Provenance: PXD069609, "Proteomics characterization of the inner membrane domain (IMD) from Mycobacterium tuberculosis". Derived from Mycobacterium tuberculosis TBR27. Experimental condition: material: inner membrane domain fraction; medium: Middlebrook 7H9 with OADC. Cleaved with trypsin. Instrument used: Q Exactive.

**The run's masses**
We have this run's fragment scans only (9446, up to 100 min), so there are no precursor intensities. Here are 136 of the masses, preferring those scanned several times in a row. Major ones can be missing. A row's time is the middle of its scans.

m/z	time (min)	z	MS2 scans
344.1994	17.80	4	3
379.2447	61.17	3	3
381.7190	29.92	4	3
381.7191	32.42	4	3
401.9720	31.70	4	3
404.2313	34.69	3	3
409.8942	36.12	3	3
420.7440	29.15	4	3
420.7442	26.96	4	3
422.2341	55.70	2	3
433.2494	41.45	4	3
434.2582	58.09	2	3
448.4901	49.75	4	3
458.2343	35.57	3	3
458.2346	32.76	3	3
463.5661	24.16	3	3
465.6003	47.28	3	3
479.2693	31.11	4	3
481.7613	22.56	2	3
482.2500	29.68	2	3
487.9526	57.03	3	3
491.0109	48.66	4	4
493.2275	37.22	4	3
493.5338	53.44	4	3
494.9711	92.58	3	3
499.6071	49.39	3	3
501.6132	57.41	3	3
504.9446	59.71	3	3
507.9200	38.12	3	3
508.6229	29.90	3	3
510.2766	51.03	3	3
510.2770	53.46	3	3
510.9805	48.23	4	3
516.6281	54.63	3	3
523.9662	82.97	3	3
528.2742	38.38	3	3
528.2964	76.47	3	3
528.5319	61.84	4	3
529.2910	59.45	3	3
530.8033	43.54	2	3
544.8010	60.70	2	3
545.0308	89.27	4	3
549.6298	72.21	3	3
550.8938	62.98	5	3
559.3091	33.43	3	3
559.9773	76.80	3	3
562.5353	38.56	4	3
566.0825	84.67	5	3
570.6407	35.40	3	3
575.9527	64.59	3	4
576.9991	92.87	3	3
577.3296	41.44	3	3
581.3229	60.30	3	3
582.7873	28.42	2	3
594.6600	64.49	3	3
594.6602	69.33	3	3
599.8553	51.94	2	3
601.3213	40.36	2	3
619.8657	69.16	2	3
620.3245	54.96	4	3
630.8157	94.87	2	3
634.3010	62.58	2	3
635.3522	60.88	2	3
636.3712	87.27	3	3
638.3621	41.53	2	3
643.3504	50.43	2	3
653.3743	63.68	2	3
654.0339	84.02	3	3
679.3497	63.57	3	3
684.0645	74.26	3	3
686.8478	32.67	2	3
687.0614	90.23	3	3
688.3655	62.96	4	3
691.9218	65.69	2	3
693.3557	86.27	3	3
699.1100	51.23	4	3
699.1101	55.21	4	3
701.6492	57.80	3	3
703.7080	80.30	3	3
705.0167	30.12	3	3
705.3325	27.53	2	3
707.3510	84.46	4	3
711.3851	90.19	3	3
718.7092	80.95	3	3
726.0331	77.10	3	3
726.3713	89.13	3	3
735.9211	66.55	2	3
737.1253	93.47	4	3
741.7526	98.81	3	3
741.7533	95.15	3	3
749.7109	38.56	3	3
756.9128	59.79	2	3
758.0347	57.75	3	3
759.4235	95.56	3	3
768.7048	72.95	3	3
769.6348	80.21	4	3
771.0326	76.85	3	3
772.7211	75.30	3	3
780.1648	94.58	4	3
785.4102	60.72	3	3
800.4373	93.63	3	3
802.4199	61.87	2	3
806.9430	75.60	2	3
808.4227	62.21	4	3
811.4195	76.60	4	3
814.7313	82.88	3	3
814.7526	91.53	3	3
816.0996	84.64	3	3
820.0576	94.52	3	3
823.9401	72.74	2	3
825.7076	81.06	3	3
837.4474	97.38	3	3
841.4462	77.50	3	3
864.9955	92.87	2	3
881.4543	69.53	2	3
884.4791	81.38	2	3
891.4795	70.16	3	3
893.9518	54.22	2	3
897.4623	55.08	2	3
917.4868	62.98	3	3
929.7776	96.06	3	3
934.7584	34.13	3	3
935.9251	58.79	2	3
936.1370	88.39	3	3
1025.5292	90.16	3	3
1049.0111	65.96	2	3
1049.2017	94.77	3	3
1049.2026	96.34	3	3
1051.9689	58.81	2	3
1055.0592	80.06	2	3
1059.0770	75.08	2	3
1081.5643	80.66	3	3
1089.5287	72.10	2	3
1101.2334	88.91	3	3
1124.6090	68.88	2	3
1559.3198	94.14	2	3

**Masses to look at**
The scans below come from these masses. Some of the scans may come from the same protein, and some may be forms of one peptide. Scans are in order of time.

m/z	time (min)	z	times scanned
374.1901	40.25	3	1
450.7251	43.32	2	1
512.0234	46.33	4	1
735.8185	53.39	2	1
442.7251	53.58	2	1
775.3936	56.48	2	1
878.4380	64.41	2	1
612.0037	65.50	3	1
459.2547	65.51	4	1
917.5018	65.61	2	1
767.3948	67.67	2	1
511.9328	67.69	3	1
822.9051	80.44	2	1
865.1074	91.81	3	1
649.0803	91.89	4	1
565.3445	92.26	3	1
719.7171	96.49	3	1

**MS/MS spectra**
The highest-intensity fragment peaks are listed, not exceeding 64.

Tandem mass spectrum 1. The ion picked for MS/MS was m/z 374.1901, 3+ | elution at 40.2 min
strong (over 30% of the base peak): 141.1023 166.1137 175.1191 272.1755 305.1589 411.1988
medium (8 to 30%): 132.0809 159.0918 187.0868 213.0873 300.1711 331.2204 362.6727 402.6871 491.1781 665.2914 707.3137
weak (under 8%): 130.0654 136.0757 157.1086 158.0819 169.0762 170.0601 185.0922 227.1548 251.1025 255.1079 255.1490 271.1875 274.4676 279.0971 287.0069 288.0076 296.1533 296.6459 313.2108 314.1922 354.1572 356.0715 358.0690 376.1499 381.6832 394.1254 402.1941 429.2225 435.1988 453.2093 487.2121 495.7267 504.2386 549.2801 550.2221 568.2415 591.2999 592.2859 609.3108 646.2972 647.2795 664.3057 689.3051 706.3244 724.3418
Best match: LWPDYDRR
Estimated confidence: 99%
From: Decaprenyl diphosphate synthase (uppS, P9WFF7)
What each peak is:
136.0757 → immonium Y
157.1086 → y1-H2O
159.0918 → immonium W
166.1137 → y2++
175.1191 → y1
185.0922 → int. PD-CO
213.0873 → int. PD
251.1025 → int. DY-CO
272.1755 → a2
274.4676 → y6+++
279.0971 → int. DY
296.1533 → y4-H2O++
296.6459 → y4-NH3++
300.1711 → b2
305.1589 → y4++
313.2108 → y2-H2O
314.1922 → y2-NH3
331.2204 → y2
354.1572 → y5-NH3++
362.6727 → y5++
376.1499 → int. PDY
394.1254 → int. DYD
402.1941 → y6-H2O++
402.6871 → y6-NH3++
411.1988 → y6++
429.2225 → y3-NH3
435.1988 → int. YDR
491.1781 → int. PDYD
495.7267 → y7-NH3++
504.2386 → y7++
550.2221 → int. DYDR
591.2999 → y4-H2O
592.2859 → y4-NH3
609.3108 → y4
647.2795 → int. PDYDR
706.3244 → y5-H2O
707.3137 → y5-NH3
724.3418 → y5

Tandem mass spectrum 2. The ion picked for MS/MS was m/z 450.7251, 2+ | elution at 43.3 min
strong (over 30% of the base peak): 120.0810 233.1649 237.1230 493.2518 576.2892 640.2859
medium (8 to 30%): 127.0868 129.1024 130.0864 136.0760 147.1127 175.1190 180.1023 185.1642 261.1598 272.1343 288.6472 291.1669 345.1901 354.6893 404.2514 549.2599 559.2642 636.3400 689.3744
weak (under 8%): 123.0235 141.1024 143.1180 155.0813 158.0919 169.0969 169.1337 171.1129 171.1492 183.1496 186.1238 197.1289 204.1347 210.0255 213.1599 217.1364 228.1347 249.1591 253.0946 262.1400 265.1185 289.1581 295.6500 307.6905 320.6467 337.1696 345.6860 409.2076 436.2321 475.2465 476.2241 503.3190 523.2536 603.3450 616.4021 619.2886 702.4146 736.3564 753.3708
Best match: FLM[+15.9949]GFNR
Estimated confidence: 99%
From: Decaprenyl diphosphate synthase (uppS, P9WFF7)
What each peak is:
120.0810 → immonium F
158.0919 → y1-NH3
175.1190 → y1
233.1649 → a2
261.1598 → b2
272.1343 → y2-NH3
288.6472 → y5-CH4SO++
289.1581 → y2
320.6467 → y5++
436.2321 → y3
475.2465 → y4-H2O
476.2241 → y4-NH3
493.2518 → y4
576.2892 → y5-CH4SO
640.2859 → y5
689.3744 → y6-CH4SO
753.3708 → y6

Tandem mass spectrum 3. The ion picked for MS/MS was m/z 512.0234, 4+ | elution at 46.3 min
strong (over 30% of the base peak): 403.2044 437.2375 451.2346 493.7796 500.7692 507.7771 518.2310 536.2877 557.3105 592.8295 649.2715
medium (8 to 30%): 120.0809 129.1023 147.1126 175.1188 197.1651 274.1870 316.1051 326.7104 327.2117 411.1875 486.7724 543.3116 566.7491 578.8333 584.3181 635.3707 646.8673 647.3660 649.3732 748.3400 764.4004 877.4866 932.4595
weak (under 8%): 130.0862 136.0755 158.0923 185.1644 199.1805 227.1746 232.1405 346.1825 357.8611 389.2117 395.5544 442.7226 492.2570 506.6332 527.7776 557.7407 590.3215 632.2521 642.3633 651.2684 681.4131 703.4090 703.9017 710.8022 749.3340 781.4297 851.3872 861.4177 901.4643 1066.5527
Best match: IPADRLPNHVAIVMDGNGR
Estimated confidence: 99%
From: Decaprenyl diphosphate synthase (uppS, P9WFF7)
What each peak is:
158.0923 → y1-NH3
175.1188 → y1
232.1405 → y2
346.1825 → y3
395.5544 → b11+++
403.2044 → y4
507.7771 → b9++
518.2310 → y5
536.2877 → b5-NH3
557.3105 → b10++
584.3181 → b11-NH3++
592.8295 → b11++
649.2715 → y6
649.3732 → b12++
748.3400 → y7
749.3340 → y7 iso1
861.4177 → y8
877.4866 → b8
932.4595 → y9

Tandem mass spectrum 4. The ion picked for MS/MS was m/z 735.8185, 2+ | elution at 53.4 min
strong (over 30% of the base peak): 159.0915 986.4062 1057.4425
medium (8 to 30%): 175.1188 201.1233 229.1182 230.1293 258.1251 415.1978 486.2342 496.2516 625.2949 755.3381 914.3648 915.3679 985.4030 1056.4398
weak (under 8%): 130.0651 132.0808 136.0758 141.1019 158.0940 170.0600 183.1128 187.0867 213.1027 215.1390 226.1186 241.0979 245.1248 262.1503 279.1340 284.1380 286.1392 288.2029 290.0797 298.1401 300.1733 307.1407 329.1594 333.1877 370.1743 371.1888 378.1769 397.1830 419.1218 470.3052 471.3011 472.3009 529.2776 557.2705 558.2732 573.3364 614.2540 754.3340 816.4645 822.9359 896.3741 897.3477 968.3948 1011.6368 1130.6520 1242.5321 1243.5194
Best match: DLWAAC[+57.0215]EEYASR
Estimated confidence: 99%
From: Decaprenyl diphosphate synthase (uppS, P9WFF7)
What each peak is:
136.0758 → immonium Y
158.0940 → y1-NH3
159.0915 → immonium W
175.1188 → y1
201.1233 → a2
229.1182 → b2
230.1293 → int. WA-CO
245.1248 → y2-NH3
258.1251 → int. WA
262.1503 → y2
290.0797 → int. C[+57.0215]E
300.1733 → int. LW
329.1594 → int. WAA
333.1877 → y3
397.1830 → b3-H2O
415.1978 → b3
419.1218 → int. C[+57.0215]EE
486.2342 → b4
496.2516 → y4
529.2776 → a5
557.2705 → b5
625.2949 → y5
754.3340 → y6
897.3477 → y7-NH3
914.3648 → y7
985.4030 → y8
1056.4398 → y9

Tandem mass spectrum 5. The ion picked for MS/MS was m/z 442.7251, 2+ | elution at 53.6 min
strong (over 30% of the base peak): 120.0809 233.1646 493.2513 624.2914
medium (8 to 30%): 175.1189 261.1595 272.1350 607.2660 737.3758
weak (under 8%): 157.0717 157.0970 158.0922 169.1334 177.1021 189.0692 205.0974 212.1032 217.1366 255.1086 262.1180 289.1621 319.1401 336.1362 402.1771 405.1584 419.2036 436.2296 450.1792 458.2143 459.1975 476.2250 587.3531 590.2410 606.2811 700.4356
Against scan 2, the neutral mass is about 16.00 Da lighter. Shared peaks include that scan's b2, y1, y2, y3 and y4. Moved by the same mass: that scan's y5 to 624.2914, y6 to 737.3758.
Best match: FLMGFNR
Estimated confidence: 99%
From: Decaprenyl diphosphate synthase (uppS, P9WFF7)
What each peak is:
120.0809 → immonium F
158.0922 → y1-NH3
175.1189 → y1
177.1021 → int. GF-CO
189.0692 → int. MG
205.0974 → int. GF
233.1646 → a2
261.1595 → b2
262.1180 → int. FN
272.1350 → y2-NH3
289.1621 → y2
319.1401 → int. GFN
336.1362 → int. MGF
419.2036 → y3-NH3
436.2296 → y3
450.1792 → int. MGFN
476.2250 → y4-NH3
493.2513 → y4
607.2660 → y5-NH3
624.2914 → y5
737.3758 → y6

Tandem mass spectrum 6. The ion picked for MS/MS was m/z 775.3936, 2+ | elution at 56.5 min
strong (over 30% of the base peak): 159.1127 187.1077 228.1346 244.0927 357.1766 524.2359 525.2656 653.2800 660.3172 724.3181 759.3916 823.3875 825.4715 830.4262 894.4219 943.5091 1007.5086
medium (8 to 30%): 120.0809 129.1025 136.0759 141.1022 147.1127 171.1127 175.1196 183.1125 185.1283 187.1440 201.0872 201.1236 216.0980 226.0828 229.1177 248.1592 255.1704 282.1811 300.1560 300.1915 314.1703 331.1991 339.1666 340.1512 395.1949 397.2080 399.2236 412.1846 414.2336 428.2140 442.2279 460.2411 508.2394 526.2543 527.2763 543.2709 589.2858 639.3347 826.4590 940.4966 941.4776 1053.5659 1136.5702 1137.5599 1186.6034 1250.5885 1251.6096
Best match: SVINELAVAEEM[+15.9949]TK
Estimated confidence: 99%
From: Decaprenyl diphosphate synthase (uppS, P9WFF7)
What each peak is:
129.1025 → y1-H2O
147.1127 → y1
159.1127 → a2
171.1127 → int. AV
185.1283 → int. LA
187.1077 → b2
201.0872 → int. AE
216.0980 → int. NE-CO
226.0828 → int. NE-H2O
228.1346 → int. IN
244.0927 → int. NE
248.1592 → y2
282.1811 → b3-H2O
300.1560 → int. VAE
300.1915 → b3
314.1703 → int. ELA
331.1991 → y3-CH4SO
339.1666 → int. INE-H2O
357.1766 → int. INE
395.1949 → y3
397.2080 → b4-NH3
414.2336 → b4
428.2140 → int. NELA
460.2411 → y4-CH4SO
524.2359 → y4
525.2656 → b5-H2O
526.2543 → b5-NH3
543.2709 → b5
589.2858 → y5-CH4SO
639.3347 → b6-NH3
653.2800 → y5
660.3172 → y6-CH4SO
724.3181 → y6
759.3916 → y7-CH4SO
823.3875 → y7
826.4590 → b8
830.4262 → y8-CH4SO
894.4219 → y8
943.5091 → y9-CH4SO
1007.5086 → y9
1186.6034 → y11-CH4SO
1250.5885 → y11
1251.6096 → y11 iso1

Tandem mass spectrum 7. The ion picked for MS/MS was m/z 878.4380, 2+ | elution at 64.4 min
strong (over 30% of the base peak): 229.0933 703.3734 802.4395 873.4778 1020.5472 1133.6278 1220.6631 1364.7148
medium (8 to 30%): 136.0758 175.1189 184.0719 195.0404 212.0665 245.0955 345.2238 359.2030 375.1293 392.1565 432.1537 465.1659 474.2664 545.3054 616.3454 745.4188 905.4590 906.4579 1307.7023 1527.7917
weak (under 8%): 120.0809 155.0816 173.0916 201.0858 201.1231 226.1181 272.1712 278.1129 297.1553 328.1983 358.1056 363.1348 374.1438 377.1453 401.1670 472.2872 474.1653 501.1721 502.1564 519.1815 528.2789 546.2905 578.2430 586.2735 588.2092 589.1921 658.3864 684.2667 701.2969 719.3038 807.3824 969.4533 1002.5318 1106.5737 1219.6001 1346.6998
Best match: NNYGSSLFAVSAAEGLR
Estimated confidence: 99%
From: Uncharacterized methyltransferase Rv0224c (Rv0224c, P9WJZ9)
What each peak is:
120.0809 → immonium F
136.0758 → immonium Y
173.0916 → int. AE-CO
175.1189 → y1
201.0858 → int. AE
201.1231 → int. SL
212.0665 → b2-NH3
229.0933 → b2
278.1129 → int. NY
328.1983 → y3-NH3
345.2238 → y3
374.1438 → b3-H2O
375.1293 → b3-NH3
392.1565 → b3
432.1537 → b4-NH3
474.2664 → y4
519.1815 → b5-NH3
528.2789 → y5-NH3
545.3054 → y5
616.3454 → y6
703.3734 → y7
719.3038 → b7-NH3
802.4395 → y8
873.4778 → y9
1002.5318 → y10-H2O
1020.5472 → y10
1133.6278 → y11
1220.6631 → y12
1307.7023 → y13
1346.6998 → y14-H2O
1364.7148 → y14
1527.7917 → y15

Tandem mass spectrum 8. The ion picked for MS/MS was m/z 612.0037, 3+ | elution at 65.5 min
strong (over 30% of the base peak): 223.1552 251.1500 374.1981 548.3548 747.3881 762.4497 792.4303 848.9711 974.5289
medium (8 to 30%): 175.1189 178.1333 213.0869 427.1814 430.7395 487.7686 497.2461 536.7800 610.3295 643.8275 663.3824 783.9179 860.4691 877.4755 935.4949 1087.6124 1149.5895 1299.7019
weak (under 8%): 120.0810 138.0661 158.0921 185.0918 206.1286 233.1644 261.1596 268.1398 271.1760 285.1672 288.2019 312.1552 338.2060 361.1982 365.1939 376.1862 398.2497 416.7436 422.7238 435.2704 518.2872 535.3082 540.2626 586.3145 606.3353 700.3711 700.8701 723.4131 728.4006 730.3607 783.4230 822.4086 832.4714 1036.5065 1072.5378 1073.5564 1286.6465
Best match: HLQRPDIPDVDLFLR
Estimated confidence: 99%
From: Decaprenyl diphosphate synthase (uppS, P9WFF7)
What each peak is:
120.0810 → immonium F
158.0921 → y1-NH3
175.1189 → y1
185.0918 → int. PD-CO
213.0869 → int. PD
223.1552 → a2
233.1644 → int. LF-CO
251.1500 → b2
261.1596 → int. LF
271.1760 → y2-NH3
285.1672 → int. QR
288.2019 → y2
312.1552 → int. PDV
361.1982 → b3-H2O
365.1939 → b6-H2O++
374.1981 → b6++
376.1862 → int. DLF
398.2497 → int. LQR
427.1814 → int. PDVD
430.7395 → b7++
435.2704 → y3
487.7686 → y8++
497.2461 → int. QRPD
518.2872 → b4-NH3
535.3082 → b4
536.7800 → b9++
540.2626 → int. PDVDL
548.3548 → y4
586.3145 → b10++
643.8275 → b11++
663.3824 → y5
700.3711 → b12++
700.8701 → b12++ iso1
728.4006 → y12++
730.3607 → b6-NH3
747.3881 → b6
762.4497 → y6
783.4230 → y13-H2O++
783.9179 → y13-NH3++
792.4303 → y13++
832.4714 → a7
848.9711 → y14++
860.4691 → b7
877.4755 → y7
974.5289 → y8
1087.6124 → y9
1286.6465 → b11
1299.7019 → y11

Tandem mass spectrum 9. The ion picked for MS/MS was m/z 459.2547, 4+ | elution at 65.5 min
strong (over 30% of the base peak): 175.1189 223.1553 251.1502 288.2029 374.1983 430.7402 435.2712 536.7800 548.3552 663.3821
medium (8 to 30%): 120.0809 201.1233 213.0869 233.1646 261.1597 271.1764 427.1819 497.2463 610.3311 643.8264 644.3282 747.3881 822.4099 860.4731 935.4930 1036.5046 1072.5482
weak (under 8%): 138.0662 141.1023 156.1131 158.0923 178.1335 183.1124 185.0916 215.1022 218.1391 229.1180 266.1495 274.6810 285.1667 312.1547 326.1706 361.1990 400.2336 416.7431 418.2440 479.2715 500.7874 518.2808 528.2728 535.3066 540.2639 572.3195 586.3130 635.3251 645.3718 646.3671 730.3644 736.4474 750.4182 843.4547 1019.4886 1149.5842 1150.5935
The same neutral mass as scan 8, at another charge and at about the same time. Shared peaks include that scan's b9++, b10++, b11++, y1, y2, y3, y4 and y5.
Best match: HLQRPDIPDVDLFLR
Estimated confidence: 99%
From: Decaprenyl diphosphate synthase (uppS, P9WFF7)
What each peak is:
120.0809 → immonium F
158.0923 → y1-NH3
175.1189 → y1
185.0916 → int. PD-CO
201.1233 → int. DI-CO
213.0869 → int. PD
215.1022 → int. DV
218.1391 → y3++
223.1553 → a2
229.1180 → int. DI
233.1646 → int. LF-CO
251.1502 → b2
261.1597 → int. LF
271.1764 → y2-NH3
274.6810 → y4++
285.1667 → int. QR
288.2029 → y2
312.1547 → int. PDV
326.1706 → int. PDI
361.1990 → b3-H2O
374.1983 → b6++
418.2440 → y3-NH3
427.1819 → int. PDVD
430.7402 → b7++
435.2712 → y3
479.2715 → b8++
497.2463 → int. QRPD
518.2808 → b4-NH3
535.3066 → b4
536.7800 → b9++
540.2639 → int. PDVDL
548.3552 → y4
586.3130 → b10++
643.8264 → b11++
644.3282 → b11++ iso1
645.3718 → y5-H2O
646.3671 → y5-H2O iso1
663.3821 → y5
730.3644 → b6-NH3
747.3881 → b6
843.4547 → b7-NH3
860.4731 → b7
1072.5482 → b9

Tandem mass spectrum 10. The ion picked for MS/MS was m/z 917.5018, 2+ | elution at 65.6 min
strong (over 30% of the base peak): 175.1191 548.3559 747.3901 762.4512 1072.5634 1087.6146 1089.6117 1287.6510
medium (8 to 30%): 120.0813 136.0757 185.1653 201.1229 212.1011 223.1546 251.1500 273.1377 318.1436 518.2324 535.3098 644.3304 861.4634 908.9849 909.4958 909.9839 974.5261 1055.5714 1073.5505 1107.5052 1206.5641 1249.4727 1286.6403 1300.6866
Same neutral mass as scan 8, at another charge and at about the same time. Shared peaks include that scan's b4, b6, b11, y1, y4, y6, y8 and y9.
Best match: HLQRPDIPDVDLFLR
Estimated confidence: 99%
From: Decaprenyl diphosphate synthase (uppS, P9WFF7)
What each peak is:
120.0813 → immonium F
175.1191 → y1
223.1546 → a2
251.1500 → b2
535.3098 → b4
548.3559 → y4
747.3901 → b6
762.4512 → y6
908.9849 → parent-NH3++
909.4958 → parent-NH3++ iso1
909.9839 → parent-NH3++ iso2
974.5261 → y8
1072.5634 → b9
1073.5505 → b9 iso1
1087.6146 → y9
1286.6403 → b11
1287.6510 → b11 iso1

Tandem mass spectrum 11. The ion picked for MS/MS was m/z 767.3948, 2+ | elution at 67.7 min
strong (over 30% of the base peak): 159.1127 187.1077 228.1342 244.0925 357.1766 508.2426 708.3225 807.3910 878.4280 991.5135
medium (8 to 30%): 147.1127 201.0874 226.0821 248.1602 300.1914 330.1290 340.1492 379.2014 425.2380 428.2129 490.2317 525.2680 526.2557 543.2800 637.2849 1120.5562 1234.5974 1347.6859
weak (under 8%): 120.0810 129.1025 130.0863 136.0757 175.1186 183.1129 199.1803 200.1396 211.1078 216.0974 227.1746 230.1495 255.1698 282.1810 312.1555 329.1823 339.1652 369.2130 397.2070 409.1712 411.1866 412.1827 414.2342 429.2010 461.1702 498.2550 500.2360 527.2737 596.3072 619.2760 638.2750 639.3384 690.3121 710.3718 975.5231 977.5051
Relative to scan 6, this peptide measures about 16.00 Da lighter. Recurring here: scan 6's b2, b3, b4, b5, y1 and y2. Moved by the same mass: that scan's y3 to 379.2014, y4 to 508.2426, y5 to 637.2849, y6 to 708.3225, y7 to 807.3910.
Best match: SVINELAVAEEMTK
Estimated confidence: 99%
From: Decaprenyl diphosphate synthase (uppS, P9WFF7)
What each peak is:
129.1025 → y1-H2O
130.0863 → y1-NH3
147.1127 → y1
159.1127 → a2
187.1077 → b2
200.1396 → int. IN-CO
201.0874 → int. AE
216.0974 → int. NE-CO
226.0821 → int. NE-H2O
228.1342 → int. IN
230.1495 → y2-H2O
244.0925 → int. NE
248.1602 → y2
282.1810 → b3-H2O
300.1914 → b3
330.1290 → int. AEE
339.1652 → int. INE-H2O
357.1766 → int. INE
379.2014 → y3
397.2070 → b4-NH3
414.2342 → b4
428.2129 → int. NELA
429.2010 → int. VAEE
461.1702 → int. AEEM
490.2317 → y4-H2O
508.2426 → y4
525.2680 → b5-H2O
526.2557 → b5-NH3
543.2800 → b5
619.2760 → y5-H2O
637.2849 → y5
639.3384 → b6-NH3
690.3121 → y6-H2O
708.3225 → y6
710.3718 → b7-NH3
807.3910 → y7
878.4280 → y8
991.5135 → y9
1120.5562 → y10
1234.5974 → y11
1347.6859 → y12

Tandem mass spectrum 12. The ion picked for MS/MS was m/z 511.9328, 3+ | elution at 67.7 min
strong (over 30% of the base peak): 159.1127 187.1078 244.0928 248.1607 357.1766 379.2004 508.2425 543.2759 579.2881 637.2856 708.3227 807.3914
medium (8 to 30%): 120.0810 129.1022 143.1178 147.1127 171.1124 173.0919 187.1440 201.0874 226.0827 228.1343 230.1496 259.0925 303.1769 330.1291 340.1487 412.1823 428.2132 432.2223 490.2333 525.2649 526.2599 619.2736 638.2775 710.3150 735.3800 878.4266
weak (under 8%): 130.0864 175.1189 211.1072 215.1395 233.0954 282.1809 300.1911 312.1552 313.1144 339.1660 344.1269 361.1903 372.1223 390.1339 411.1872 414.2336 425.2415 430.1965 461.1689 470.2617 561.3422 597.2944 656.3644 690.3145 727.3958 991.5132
Same neutral mass as scan 11, at another charge and at about the same time. Shared peaks include that scan's y2, y3, y4, y5, y6, y7, y8 and y9.
Best match: SVINELAVAEEMTK
Estimated confidence: 99%
From: Decaprenyl diphosphate synthase (uppS, P9WFF7)
What each peak is:
129.1022 → y1-H2O
130.0864 → y1-NH3
143.1178 → int. AV-CO
147.1127 → y1
159.1127 → a2
171.1124 → int. AV
173.0919 → int. AE-CO
187.1078 → b2
201.0874 → int. AE
226.0827 → int. NE-H2O
228.1343 → int. IN
230.1496 → y2-H2O
233.0954 → int. MT
244.0928 → int. NE
248.1607 → y2
259.0925 → int. EE
282.1809 → b3-H2O
300.1911 → b3
330.1291 → int. AEE
339.1660 → int. INE-H2O
357.1766 → int. INE
361.1903 → y3-H2O
372.1223 → int. EEM-H2O
379.2004 → y3
390.1339 → int. EEM
414.2336 → b4
428.2132 → int. NELA
461.1689 → int. AEEM
470.2617 → int. INEL
490.2333 → y4-H2O
508.2425 → y4
525.2649 → b5-H2O
526.2599 → b5-H2O iso1
543.2759 → b5
619.2736 → y5-H2O
637.2856 → y5
656.3644 → b6
690.3145 → y6-H2O
708.3227 → y6
727.3958 → b7
807.3914 → y7
878.4266 → y8
991.5132 → y9

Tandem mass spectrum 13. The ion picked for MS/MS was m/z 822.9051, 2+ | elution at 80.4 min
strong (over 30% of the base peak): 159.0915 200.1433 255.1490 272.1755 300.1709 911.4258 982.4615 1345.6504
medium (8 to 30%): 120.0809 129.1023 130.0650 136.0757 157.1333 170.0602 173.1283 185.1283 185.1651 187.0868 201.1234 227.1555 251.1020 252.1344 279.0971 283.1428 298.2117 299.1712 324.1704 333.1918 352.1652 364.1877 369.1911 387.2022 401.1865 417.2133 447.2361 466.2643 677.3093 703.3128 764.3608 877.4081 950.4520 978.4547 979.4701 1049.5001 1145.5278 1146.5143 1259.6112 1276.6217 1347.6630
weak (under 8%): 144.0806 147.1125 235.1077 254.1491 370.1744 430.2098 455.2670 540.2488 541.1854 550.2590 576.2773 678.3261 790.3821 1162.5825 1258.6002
Best match: WLSLYAFSTENWK
Estimated confidence: 99%
From: Decaprenyl diphosphate synthase (uppS, P9WFF7)
What each peak is:
120.0809 → immonium F
129.1023 → y1-H2O
136.0757 → immonium Y
147.1125 → y1
159.0915 → immonium W
173.1283 → int. LS-CO
201.1234 → int. LS
235.1077 → int. YA
272.1755 → a2
300.1709 → b2
333.1918 → y2
364.1877 → int. SLY
369.1911 → b3-H2O
387.2022 → b3
430.2098 → y3-NH3
447.2361 → y3
576.2773 → y4
764.3608 → y6
911.4258 → y7
982.4615 → y8
1145.5278 → y9
1146.5143 → y9 iso1
1258.6002 → y10
1345.6504 → y11

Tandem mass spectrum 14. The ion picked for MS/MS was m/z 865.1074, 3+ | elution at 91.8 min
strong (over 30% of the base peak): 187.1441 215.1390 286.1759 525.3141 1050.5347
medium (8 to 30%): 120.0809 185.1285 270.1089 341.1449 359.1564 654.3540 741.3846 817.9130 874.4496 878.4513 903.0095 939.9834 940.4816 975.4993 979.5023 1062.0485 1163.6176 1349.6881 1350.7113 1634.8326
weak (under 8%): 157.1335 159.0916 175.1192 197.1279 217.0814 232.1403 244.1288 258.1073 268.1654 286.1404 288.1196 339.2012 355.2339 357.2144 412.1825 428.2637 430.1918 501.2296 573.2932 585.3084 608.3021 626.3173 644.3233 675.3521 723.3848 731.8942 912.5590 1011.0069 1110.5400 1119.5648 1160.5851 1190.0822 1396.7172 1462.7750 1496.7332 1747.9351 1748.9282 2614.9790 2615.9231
Best match: TLAADTAAMIGDLWLATHSEPPVGR
Estimated confidence: 99%
From: Uncharacterized methyltransferase Rv0224c (Rv0224c, P9WJZ9)
What each peak is:
157.1335 → int. LA-CO
159.0916 → immonium W
175.1192 → y1
185.1285 → int. LA
187.1441 → a2
197.1279 → b2-H2O
215.1390 → b2
217.0814 → int. DT
232.1403 → y2
244.1288 → int. TAA
258.1073 → int. AAD
268.1654 → b3-H2O
270.1089 → int. ADT-H2O
286.1404 → int. IGD
286.1759 → b3
288.1196 → int. ADT
339.2012 → b4-H2O
357.2144 → b4
359.1564 → int. AADT
428.2637 → y4
525.3141 → y5
573.2932 → b6
626.3173 → b7-H2O
644.3233 → b7
654.3540 → y6
675.3521 → y12++
723.3848 → y7-H2O
731.8942 → y13++
741.3846 → y7
817.9130 → y15++
874.4496 → y16++
878.4513 → y8
939.9834 → y17++
940.4816 → y17++ iso1
975.4993 → y18++
979.5023 → y9
1011.0069 → y19++
1050.5347 → y10
1110.5400 → y21-NH3++
1163.6176 → y11
1190.0822 → y23++
1349.6881 → y12
1350.7113 → y12 iso1
1462.7750 → y13
1634.8326 → y15
1747.9351 → y16
1748.9282 → y16 iso1

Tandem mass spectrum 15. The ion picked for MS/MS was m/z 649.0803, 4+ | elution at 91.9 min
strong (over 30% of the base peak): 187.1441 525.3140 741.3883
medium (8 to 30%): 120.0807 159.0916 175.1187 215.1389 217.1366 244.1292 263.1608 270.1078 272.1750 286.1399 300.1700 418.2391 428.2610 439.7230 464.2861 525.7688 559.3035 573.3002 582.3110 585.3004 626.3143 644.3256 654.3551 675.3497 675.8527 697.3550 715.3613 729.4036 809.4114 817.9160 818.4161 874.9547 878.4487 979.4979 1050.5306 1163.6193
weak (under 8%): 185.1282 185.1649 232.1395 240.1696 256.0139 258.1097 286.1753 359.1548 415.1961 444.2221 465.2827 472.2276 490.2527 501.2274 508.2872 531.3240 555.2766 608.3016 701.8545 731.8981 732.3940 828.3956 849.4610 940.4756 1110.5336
The same neutral mass as scan 14, in a different charge state and at about the same time. The peaks in common include scan 14's y7, y8, y9, y10, y11, y12++, y13++ and y15++.
Best match: TLAADTAAMIGDLWLATHSEPPVGR
Estimated confidence: 99%
From: Uncharacterized methyltransferase Rv0224c (Rv0224c, P9WJZ9)
What each peak is:
159.0916 → immonium W
175.1187 → y1
185.1282 → int. LA
187.1441 → a2
215.1389 → b2
232.1395 → y2
244.1292 → int. TAA
258.1097 → int. AAD
263.1608 → y5++
272.1750 → int. LW-CO
286.1399 → int. IGD
286.1753 → b3
300.1700 → int. LW
359.1548 → int. AADT
415.1961 → int. DLW
428.2610 → y4
439.7230 → y8++
490.2527 → y9++
508.2872 → y5-NH3
525.3140 → y5
525.7688 → y10++
555.2766 → b6-H2O
582.3110 → y11++
626.3143 → b7-H2O
644.3256 → b7
654.3551 → y6
675.3497 → y12++
675.8527 → y12++ iso1
697.3550 → b8-H2O
715.3613 → b8
731.8981 → y13++
732.3940 → y13++ iso1
741.3883 → y7
809.4114 → y15-NH3++
817.9160 → y15++
818.4161 → y15++ iso1
828.3956 → b9-H2O
878.4487 → y8
979.4979 → y9
1050.5306 → y10
1110.5336 → y21-NH3++
1163.6193 → y11

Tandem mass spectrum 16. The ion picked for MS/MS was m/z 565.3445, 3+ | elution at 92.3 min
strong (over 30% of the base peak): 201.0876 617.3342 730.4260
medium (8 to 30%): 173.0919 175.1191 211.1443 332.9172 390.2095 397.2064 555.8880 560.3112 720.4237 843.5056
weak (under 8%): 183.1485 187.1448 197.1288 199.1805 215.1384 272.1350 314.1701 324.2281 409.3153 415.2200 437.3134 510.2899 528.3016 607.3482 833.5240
Best match: AELTIPLILLGGITNR
Estimated confidence: 99%
From: NADH oxidase (A4S10_03511, A0A045IWH4)
What each peak is:
173.0919 → a2
175.1191 → y1
183.1485 → int. IP-CO
187.1448 → int. LT-CO
197.1288 → int. LT-H2O
201.0876 → b2
211.1443 → int. IP
215.1384 → int. LT
272.1350 → y2-NH3
314.1701 → b3
324.2281 → int. IPL
390.2095 → y3
397.2064 → b4-H2O
415.2200 → b4
437.3134 → int. IPLI
510.2899 → b5-H2O
528.3016 → b5
560.3112 → y5
607.3482 → b6-H2O
617.3342 → y6
720.4237 → b7-H2O
730.4260 → y7
833.5240 → b8-H2O
843.5056 → y8

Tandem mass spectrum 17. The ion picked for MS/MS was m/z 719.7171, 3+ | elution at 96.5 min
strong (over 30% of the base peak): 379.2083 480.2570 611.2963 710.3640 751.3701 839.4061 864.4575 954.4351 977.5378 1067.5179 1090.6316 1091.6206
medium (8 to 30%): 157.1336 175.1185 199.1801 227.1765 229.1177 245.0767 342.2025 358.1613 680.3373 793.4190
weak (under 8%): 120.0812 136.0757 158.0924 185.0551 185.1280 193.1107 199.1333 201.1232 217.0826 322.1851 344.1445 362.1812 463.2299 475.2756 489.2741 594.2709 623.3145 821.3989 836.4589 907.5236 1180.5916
Best match: AITAEHGALLILDEVMTGFR
Estimated confidence: 99%
From: Glutamate-1-semialdehyde 2,1-aminomutase (hemL, P9WMN9)
What each peak is:
120.0812 → immonium F
157.1336 → a2
158.0924 → y1-NH3
175.1185 → y1
185.1280 → b2
199.1801 → int. LL-CO
201.1232 → int. LD-CO
217.0826 → int. DE-CO
227.1765 → int. LL
229.1177 → int. LD
245.0767 → int. DE
322.1851 → y2
342.2025 → int. ILD
344.1445 → int. DEV
358.1613 → int. LDE
362.1812 → y3-NH3
379.2083 → y3
463.2299 → y4-NH3
480.2570 → y4
489.2741 → b10++
594.2709 → y5-NH3
611.2963 → y5
623.3145 → b6
680.3373 → b7
710.3640 → y6
751.3701 → b8
821.3989 → y7-H2O
836.4589 → a9
839.4061 → y7
864.4575 → b9
954.4351 → y8
977.5378 → b10
1067.5179 → y9
1090.6316 → b11
1091.6206 → b11 iso1
1180.5916 → y10

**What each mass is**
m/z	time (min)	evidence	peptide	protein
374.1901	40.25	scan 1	LWPDYDRR	uppS
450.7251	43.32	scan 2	FLM[+15.9949]GFNR	uppS
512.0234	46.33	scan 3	IPADRLPNHVAIVMDGNGR	uppS
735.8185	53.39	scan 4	DLWAAC[+57.0215]EEYASR	uppS
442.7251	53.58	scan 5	FLMGFNR	uppS
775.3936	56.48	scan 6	SVINELAVAEEM[+15.9949]TK	uppS
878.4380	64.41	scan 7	NNYGSSLFAVSAAEGLR	Rv0224c
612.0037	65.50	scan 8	HLQRPDIPDVDLFLR	uppS
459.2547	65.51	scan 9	HLQRPDIPDVDLFLR	uppS
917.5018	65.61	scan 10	HLQRPDIPDVDLFLR	uppS
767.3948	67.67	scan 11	SVINELAVAEEMTK	uppS
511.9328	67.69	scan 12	SVINELAVAEEMTK	uppS
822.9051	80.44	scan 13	WLSLYAFSTENWK	uppS
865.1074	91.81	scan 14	TLAADTAAMIGDLWLATHSEPPVGR	Rv0224c
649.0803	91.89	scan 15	TLAADTAAMIGDLWLATHSEPPVGR	Rv0224c
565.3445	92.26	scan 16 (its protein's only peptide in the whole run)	AELTIPLILLGGITNR	NADH oxidase (A0A045IWH4) (rests on one peptide)
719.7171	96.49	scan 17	AITAEHGALLILDEVMTGFR	hemL

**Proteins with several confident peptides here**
- Scans 1, 2, 3, 4, 5, 6, 8, 9, 10, 11, 12 and 13: 7 peptides of Decaprenyl diphosphate synthase (uppS, P9WFF7). These scans cover residues 62-80, 114-126, 134-140, 169-182, 230-244 and 270-289 of its 296 residues.
- Scans 7, 14 and 15: 2 peptides of Uncharacterized methyltransferase Rv0224c (Rv0224c, P9WJZ9). These scans cover residues 36-60 and 195-211 of its 254 residues.